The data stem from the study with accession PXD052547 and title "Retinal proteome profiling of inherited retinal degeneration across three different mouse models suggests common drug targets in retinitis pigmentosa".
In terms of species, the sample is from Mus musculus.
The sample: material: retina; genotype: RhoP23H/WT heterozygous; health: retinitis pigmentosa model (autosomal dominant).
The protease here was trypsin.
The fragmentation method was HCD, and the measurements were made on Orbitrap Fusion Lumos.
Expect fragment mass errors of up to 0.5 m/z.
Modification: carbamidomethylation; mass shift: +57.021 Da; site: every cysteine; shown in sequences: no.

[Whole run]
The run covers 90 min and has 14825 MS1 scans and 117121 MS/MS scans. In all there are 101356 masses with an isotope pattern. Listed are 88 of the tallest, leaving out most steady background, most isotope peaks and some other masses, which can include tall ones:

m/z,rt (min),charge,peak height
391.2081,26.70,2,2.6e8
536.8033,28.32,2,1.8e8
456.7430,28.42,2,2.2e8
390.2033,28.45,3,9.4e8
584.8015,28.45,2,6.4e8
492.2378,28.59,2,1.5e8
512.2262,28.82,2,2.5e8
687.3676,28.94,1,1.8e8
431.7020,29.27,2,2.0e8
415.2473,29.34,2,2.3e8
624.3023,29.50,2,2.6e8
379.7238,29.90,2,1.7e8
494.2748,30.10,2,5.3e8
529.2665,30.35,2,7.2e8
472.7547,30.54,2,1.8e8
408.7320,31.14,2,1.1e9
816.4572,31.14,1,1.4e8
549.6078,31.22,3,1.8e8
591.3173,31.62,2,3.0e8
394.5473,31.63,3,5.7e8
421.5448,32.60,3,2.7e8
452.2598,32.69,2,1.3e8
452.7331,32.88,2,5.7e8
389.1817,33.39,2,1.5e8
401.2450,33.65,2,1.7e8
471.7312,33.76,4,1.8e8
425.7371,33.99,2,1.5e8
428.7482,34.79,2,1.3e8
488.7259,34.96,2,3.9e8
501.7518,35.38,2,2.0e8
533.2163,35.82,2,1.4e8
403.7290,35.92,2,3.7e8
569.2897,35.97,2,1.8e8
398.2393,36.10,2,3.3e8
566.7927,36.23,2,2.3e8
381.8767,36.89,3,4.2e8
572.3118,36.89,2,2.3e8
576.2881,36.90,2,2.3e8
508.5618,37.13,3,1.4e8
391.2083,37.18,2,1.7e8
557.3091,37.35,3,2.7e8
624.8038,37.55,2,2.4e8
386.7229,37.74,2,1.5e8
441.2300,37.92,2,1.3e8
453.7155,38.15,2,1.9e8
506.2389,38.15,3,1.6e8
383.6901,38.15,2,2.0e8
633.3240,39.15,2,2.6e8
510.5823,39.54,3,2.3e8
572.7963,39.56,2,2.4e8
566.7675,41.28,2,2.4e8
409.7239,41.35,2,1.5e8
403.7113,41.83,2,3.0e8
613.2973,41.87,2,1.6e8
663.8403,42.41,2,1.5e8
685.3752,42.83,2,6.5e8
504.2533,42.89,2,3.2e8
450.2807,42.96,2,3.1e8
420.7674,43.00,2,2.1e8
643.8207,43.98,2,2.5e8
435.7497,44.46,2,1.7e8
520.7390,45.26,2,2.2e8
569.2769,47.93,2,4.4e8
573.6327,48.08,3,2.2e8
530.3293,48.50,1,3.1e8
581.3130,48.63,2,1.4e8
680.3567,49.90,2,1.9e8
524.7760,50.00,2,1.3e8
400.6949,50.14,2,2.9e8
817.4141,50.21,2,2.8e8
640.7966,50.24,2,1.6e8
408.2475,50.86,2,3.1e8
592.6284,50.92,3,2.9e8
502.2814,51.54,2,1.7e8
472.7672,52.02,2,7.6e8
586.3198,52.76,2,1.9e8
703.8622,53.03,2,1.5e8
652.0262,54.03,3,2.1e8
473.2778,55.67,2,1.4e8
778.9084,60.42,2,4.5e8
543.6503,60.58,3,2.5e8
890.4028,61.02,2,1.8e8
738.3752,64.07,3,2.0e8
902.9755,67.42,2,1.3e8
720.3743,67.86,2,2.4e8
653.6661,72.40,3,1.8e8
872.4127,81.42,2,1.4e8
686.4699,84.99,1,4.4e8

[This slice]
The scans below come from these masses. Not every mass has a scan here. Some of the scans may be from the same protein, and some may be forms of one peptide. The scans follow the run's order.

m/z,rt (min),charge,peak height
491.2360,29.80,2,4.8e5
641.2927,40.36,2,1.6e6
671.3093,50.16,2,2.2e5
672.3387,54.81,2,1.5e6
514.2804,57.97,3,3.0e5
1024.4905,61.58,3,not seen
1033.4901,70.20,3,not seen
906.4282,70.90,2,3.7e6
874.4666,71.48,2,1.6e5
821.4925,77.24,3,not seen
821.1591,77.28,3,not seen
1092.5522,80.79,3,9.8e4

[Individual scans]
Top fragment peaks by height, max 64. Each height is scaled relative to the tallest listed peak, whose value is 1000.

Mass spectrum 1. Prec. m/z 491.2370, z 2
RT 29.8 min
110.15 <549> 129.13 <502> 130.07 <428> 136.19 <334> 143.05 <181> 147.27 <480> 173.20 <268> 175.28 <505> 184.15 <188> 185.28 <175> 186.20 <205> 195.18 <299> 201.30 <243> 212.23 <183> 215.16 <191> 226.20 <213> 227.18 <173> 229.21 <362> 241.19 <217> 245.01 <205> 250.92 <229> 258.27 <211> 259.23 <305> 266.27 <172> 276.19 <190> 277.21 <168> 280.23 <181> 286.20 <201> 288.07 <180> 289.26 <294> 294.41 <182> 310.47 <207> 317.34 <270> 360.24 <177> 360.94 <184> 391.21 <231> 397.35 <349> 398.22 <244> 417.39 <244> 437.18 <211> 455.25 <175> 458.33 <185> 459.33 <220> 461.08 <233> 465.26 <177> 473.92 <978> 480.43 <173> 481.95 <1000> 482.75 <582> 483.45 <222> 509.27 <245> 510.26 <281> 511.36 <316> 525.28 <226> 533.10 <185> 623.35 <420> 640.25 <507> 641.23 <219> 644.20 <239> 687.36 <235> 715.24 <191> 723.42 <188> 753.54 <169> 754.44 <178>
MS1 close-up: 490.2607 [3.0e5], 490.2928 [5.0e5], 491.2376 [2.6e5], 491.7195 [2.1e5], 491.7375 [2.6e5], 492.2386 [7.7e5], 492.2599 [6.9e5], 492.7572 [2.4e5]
Proposed peptide: NNIDQSYK (confidence 95%)
Protein: Dehydrogenase/reductase SDR family member 7 (Dhrs7, Q9CXR1)
Marked peaks: [(481.95, "prec-H2O^2"), (640.25, "y5"), (129.13, "y1-H2O"), (147.27, "y1"), (229.21, "b2"), (397.35, "y3"), (136.19, "Imm-Y"), (201.30, "a2"), (525.28, "y4"), (641.23, "y5+i"), (310.47, "y2"), (212.23, "b2-NH3"), (753.54, "y6")]

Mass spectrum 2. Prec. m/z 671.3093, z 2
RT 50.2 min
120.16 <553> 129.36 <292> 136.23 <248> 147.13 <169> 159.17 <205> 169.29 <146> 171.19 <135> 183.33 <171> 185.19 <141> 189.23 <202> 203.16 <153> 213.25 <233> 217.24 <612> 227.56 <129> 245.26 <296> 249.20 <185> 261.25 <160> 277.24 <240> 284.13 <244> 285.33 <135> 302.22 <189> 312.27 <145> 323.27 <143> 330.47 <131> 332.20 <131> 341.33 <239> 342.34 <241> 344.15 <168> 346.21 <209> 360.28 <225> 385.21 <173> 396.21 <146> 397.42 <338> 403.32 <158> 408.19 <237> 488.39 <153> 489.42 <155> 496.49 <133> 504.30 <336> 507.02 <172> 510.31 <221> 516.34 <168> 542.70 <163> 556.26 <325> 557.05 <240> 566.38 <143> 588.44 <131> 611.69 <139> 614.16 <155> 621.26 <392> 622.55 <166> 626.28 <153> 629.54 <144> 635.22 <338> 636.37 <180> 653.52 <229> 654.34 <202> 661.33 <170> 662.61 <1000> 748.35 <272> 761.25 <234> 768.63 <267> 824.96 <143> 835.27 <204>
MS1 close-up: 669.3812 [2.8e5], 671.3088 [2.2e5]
Proposed peptide: ETFESLMYGHK (confidence 99%)
Protein: MAGUK p55 subfamily member 4 (Mpp4, Q6P7F1)
Marked peaks: [(662.61, "prec-H2O^2"), (120.16, "Imm-F"), (635.22, "y5"), (504.30, "y4"), (556.26, "y9^2"), (748.35, "y6"), (136.23, "Imm-Y"), (284.13, "y2"), (341.33, "y3"), (360.28, "b3-H2O"), (835.27, "y7"), (636.37, "y5+i"), (507.02, "b4"), (147.13, "y1"), (203.16, "a2")]

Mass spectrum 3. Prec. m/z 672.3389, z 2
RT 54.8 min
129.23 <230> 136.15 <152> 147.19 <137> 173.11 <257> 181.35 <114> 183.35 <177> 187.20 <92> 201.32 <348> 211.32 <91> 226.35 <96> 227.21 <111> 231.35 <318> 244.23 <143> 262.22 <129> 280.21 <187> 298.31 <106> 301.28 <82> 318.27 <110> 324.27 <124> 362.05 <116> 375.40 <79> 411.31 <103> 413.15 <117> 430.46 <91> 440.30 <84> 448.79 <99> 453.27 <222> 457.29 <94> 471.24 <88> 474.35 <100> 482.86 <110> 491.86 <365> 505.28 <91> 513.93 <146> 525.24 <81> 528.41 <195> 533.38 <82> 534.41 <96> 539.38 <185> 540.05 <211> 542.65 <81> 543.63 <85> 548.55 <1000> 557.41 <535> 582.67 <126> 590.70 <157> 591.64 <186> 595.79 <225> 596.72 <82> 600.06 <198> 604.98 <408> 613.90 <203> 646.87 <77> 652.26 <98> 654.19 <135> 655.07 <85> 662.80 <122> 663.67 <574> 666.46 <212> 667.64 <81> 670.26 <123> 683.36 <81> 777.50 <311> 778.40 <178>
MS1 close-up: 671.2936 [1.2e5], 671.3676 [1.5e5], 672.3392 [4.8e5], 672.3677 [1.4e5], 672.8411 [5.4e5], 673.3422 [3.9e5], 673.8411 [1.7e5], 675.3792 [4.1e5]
Proposed peptide: QDGEKEEPLSIV (confidence 99%)
Protein: High mobility group nucleosome-binding domain-containing protein 5 (Hmgn5, Q9JL35)
Marked peaks: [(663.67, "prec-H2O^2"), (557.41, "b10^2"), (231.35, "y2"), (528.41, "y5"), (244.23, "b2"), (670.26, "b6-NH3"), (413.15, "b4-NH3"), (227.21, "b2-NH3"), (318.27, "y3"), (301.28, "b3")]

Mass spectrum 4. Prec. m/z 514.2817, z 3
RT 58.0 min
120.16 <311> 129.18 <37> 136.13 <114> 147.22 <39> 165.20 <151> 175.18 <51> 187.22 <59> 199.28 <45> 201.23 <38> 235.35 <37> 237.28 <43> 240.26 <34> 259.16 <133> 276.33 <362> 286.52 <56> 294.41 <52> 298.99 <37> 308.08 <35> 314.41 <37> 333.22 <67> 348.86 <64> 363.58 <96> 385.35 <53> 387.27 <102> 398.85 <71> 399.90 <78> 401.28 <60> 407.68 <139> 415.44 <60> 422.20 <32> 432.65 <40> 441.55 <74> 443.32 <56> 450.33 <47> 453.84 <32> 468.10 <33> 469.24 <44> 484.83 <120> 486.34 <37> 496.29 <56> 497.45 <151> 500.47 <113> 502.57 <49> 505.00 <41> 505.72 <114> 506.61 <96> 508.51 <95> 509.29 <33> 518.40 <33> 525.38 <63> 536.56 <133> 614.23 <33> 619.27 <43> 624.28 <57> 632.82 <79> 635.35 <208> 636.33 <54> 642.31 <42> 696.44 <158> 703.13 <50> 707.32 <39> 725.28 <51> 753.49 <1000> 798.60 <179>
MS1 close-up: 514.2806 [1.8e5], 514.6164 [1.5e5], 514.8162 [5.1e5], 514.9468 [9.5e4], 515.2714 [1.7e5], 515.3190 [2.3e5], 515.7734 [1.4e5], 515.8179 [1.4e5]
Proposed peptide: EKVGEVTYVELFK (confidence 85%); or QAGQGLSTRALGEPR (confidence 10%)
The evidence is split between these peptides.
Marked peaks for the leading candidate: [(276.33, "y2-H2O"), (120.16, "Imm-F"), (635.35, "y5"), (798.60, "y6"), (407.68, "y3"), (536.56, "y4"), (136.13, "Imm-Y"), (363.58, "b7-H2O^2"), (508.51, "prec-H2O^3"), (399.90, "y6^2"), (525.38, "b5-H2O"), (636.33, "y5+i"), (294.41, "y2"), (147.22, "y1"), (240.26, "b2-H2O")]

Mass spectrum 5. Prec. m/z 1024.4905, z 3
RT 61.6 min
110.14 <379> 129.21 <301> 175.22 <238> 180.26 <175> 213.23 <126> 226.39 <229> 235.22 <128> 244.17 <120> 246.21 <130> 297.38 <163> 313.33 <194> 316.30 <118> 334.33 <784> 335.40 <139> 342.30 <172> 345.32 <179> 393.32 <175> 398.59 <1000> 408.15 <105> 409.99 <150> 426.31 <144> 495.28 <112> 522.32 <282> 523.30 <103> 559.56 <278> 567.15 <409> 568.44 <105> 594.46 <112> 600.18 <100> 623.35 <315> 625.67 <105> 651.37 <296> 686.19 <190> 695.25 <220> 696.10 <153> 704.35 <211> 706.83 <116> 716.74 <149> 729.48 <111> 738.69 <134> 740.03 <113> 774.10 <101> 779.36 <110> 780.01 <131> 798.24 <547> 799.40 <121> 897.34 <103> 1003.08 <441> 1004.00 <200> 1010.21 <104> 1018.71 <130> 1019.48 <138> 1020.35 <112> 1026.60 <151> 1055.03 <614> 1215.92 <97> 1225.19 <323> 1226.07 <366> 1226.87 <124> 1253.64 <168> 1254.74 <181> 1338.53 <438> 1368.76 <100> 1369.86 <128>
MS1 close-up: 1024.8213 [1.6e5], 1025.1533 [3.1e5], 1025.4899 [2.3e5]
Proposed peptide: LM(ox)HPQPEDPAKESVQDENLVFEEFAR (confidence 99%)
Protein: S-arrestin (Sag, P20443)
Marked peaks: [(798.24, "y13^2 or y6"), (567.15, "b10^2"), (110.14, "Imm-H"), (1225.19, "y21^2"), (623.35, "b5"), (651.37, "y5"), (522.32, "y4"), (175.22, "y1"), (393.32, "y3"), (1253.64, "y10"), (1018.71, "prec-H2O^3"), (246.21, "y2"), (495.28, "b4"), (523.30, "y4+i"), (1368.76, "y11")]

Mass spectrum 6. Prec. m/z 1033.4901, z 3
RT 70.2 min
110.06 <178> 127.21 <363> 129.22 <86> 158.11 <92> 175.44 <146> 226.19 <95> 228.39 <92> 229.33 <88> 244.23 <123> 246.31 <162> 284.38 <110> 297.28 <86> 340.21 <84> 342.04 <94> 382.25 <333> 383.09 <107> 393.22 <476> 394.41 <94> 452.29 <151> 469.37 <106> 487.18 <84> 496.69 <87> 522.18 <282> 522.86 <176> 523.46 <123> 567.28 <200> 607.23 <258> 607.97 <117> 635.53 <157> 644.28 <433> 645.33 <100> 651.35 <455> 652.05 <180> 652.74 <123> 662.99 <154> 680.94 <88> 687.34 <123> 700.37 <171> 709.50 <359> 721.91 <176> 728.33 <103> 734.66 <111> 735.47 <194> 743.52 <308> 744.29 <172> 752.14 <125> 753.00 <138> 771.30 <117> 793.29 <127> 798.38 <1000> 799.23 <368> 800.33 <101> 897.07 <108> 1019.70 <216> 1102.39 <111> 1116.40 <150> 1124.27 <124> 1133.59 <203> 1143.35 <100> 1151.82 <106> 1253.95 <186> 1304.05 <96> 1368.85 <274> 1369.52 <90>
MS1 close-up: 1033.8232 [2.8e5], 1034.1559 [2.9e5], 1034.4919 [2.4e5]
Against scan 5, the neutral mass is about 27.00 Da heavier. The peaks in common include scan 5's y2, y3, y4, y5 and y11.
Proposed peptide: LMHPQPEDPAK(carb)ESVQDENLVFEEFAR (confidence 90%)
Protein: S-arrestin (Sag, P20443)
Marked peaks: [(798.38, "y6"), (393.22, "y3"), (651.35, "y5"), (644.28, "b11^2"), (799.23, "y6+i"), (382.25, "b3"), (743.52, "b13-H2O^2"), (522.18, "y4"), (1368.85, "y11"), (607.23, "b5"), (1133.59, "y19^2"), (110.06, "Imm-H"), (246.31, "y2"), (1116.40, "b10"), (523.46, "b9^2"), (687.34, "b6-NH3"), (383.09, "b3+i"), (394.41, "y3+i"), (158.11, "y1-NH3")]

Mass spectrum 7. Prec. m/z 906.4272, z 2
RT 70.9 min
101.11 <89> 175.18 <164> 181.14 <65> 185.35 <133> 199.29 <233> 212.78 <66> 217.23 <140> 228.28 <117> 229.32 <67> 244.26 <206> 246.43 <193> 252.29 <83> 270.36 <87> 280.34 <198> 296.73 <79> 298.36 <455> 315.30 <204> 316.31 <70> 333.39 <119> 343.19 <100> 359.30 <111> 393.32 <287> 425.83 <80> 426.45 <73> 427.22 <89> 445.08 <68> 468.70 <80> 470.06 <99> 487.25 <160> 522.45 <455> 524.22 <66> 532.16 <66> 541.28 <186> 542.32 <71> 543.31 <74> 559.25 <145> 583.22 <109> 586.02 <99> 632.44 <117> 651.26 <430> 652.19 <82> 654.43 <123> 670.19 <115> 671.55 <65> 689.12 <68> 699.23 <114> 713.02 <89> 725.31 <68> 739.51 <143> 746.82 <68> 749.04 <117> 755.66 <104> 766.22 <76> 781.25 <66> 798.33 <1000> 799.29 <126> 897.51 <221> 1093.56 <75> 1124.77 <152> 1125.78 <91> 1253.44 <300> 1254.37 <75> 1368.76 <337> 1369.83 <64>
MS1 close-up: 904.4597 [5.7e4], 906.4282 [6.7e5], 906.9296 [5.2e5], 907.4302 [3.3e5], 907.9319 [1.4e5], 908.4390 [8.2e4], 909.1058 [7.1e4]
Compared with scan 5, this peptide measures about 1259.61 Da lighter. Recurring here: that scan's y1, y2, y3, y4, y5, y10 and y11.
Proposed peptide: ESVQDENLVFEEFAR (confidence 99%)
Protein: S-arrestin (Sag, P20443)
Marked peaks: [(798.33, "y6"), (522.45, "y4"), (298.36, "b3-H2O"), (651.26, "y5"), (1368.76, "y11"), (1253.44, "y10"), (393.32, "y3"), (199.29, "b2-H2O"), (246.43, "y2"), (541.28, "b5-H2O"), (175.18, "y1"), (1124.77, "y9"), (559.25, "b5"), (217.23, "b2"), (799.29, "y6+i"), (749.04, "y12^2"), (228.28, "y2-H2O"), (670.19, "b6-H2O"), (1125.78, "y9+i"), (427.22, "b4-NH3"), (652.19, "y5+i"), (1254.37, "y10+i"), (426.45, "b4-H2O"), (671.55, "b6-NH3"), (1369.83, "y11+i")]

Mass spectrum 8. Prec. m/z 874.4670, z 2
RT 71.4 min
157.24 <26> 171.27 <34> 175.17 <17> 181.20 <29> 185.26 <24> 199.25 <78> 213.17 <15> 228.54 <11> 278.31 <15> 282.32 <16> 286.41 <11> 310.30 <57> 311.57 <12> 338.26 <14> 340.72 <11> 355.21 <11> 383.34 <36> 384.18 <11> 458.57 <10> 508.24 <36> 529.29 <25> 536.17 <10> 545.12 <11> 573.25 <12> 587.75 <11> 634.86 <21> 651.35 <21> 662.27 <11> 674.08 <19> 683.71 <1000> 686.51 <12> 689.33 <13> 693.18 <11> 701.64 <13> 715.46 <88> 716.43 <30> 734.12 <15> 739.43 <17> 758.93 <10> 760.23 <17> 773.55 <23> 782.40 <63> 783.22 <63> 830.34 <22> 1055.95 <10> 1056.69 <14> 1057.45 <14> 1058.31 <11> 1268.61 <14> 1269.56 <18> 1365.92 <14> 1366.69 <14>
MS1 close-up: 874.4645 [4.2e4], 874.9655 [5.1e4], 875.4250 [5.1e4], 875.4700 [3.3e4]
Proposed peptide: ALPTPPDPEN(deam)GLSGILR (confidence 95%)
Protein: MAGUK p55 subfamily member 4 (Mpp4, Q6P7F1)
Marked peaks: [(683.71, "y13^2"), (715.46, "y7"), (782.40, "y15^2"), (716.43, "y7+i"), (185.26, "b2"), (773.55, "y15-H2O^2"), (634.86, "y12^2")]

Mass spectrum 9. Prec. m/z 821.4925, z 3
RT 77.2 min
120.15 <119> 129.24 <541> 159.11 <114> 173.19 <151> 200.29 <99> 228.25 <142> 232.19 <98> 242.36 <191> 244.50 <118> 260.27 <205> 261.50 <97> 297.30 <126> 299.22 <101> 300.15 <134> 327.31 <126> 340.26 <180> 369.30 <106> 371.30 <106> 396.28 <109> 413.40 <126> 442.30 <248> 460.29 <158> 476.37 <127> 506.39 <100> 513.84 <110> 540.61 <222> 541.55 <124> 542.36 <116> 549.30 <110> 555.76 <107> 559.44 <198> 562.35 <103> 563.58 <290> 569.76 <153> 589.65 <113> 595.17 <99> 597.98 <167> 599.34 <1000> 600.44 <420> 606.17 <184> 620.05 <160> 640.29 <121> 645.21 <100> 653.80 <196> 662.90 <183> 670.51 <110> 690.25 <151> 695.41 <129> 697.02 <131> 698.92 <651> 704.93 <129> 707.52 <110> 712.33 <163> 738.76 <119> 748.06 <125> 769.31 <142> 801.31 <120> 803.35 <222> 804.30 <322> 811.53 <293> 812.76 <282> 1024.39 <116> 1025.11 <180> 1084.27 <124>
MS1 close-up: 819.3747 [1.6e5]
Proposed peptide: IKPTTLQVENISIGGVLVPLELK isolated at M+1 (confidence 80%); or other (confidence 20%)
Protein: CB1 cannabinoid receptor-interacting protein 1 (Cnrip1, Q5M8N0), if the peptide is right
Marked peaks: [(599.34, "y5"), (698.92, "y6"), (129.24, "y1-H2O"), (600.44, "y5+i"), (811.53, "y7"), (260.27, "y2"), (242.36, "b2 or y2-H2O"), (662.90, "b12^2"), (569.76, "y11^2"), (748.06, "b14^2"), (371.30, "y3-H2O")]

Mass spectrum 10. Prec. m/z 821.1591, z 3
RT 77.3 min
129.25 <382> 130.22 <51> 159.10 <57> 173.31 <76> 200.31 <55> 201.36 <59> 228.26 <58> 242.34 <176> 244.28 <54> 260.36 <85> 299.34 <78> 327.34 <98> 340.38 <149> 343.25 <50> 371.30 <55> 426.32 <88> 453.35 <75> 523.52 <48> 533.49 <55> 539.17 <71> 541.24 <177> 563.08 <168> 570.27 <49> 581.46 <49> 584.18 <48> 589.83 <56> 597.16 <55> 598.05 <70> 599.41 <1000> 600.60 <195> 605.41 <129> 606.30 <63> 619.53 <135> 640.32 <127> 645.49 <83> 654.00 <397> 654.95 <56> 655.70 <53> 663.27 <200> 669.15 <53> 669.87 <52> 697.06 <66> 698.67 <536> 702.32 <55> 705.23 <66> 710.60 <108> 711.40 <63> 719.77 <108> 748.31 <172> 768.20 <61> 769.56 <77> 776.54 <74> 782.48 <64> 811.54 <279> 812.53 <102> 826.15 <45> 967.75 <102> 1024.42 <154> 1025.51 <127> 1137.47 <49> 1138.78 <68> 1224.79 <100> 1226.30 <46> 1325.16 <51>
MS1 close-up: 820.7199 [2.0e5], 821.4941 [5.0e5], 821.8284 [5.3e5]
Proposed peptide: IKPTTLQVENISIGGVLVPLELK (confidence 99%)
Protein: CB1 cannabinoid receptor-interacting protein 1 (Cnrip1, Q5M8N0)
Marked peaks: [(599.41, "y5"), (698.67, "y6"), (654.00, "b12-H2O^2"), (129.25, "y1-H2O"), (811.54, "y7"), (663.27, "b12^2"), (600.60, "y5+i"), (541.24, "b5"), (242.34, "b2"), (748.31, "b14^2"), (563.08, "b10^2"), (1024.42, "y10"), (619.53, "b11^2"), (1025.51, "y10+i"), (710.60, "b13-H2O^2"), (719.77, "b13^2"), (967.75, "y9"), (812.53, "y7+i"), (1224.79, "y12"), (260.36, "y2"), (776.54, "b15^2"), (782.48, "b7"), (371.30, "y3-H2O"), (581.46, "y5-H2O"), (826.15, "b16^2")]

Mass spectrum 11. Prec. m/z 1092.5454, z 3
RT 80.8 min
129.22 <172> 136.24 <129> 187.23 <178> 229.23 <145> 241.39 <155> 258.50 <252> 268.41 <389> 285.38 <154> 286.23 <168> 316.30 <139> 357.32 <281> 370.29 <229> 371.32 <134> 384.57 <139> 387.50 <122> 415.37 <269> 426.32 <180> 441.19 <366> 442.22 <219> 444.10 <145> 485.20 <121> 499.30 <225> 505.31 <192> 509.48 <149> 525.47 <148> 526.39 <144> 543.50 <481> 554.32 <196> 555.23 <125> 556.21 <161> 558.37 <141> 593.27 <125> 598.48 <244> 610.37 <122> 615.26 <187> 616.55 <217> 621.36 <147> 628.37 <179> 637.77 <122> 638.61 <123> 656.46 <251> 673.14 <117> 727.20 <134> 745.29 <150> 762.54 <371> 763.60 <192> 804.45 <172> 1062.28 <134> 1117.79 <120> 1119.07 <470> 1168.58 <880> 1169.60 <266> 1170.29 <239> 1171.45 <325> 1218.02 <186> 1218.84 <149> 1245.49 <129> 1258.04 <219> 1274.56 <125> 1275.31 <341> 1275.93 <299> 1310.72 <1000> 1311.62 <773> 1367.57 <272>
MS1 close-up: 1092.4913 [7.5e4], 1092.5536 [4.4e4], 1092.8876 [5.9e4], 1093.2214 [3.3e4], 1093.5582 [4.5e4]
Proposed peptide: unassigned

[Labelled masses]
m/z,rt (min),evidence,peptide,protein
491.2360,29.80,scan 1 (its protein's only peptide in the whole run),NNIDQSYK,Dhrs7 (rests on one peptide)
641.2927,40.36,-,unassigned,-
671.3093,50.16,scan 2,ETFESLMYGHK,Mpp4
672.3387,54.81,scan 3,QDGEKEEPLSIV,Hmgn5
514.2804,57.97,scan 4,EKVGEVTYVELFK,-
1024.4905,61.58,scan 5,LM(ox)HPQPEDPAKESVQDENLVFEEFAR,Sag
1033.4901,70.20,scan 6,LMHPQPEDPAK(carb)ESVQDENLVFEEFAR,Sag
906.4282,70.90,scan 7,ESVQDENLVFEEFAR,Sag
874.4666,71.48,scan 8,ALPTPPDPEN(deam)GLSGILR,Mpp4
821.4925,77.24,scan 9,IKPTTLQVENISIGGVLVPLELK isolated at M+1 (uncertain),"Cnrip1, if the peptide is right"
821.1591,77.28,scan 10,IKPTTLQVENISIGGVLVPLELK,Cnrip1
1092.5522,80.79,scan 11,unassigned,-

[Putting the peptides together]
- Scans 2 and 8: 2 peptides of MAGUK p55 subfamily member 4 (Mpp4, Q6P7F1). These scans cover residues 16-32 and 481-491 of its 635 residues.
- Scans 5, 6 and 7: 2 peptides of S-arrestin (Sag, P20443). These scans cover residues 356-381 of its 403 residues.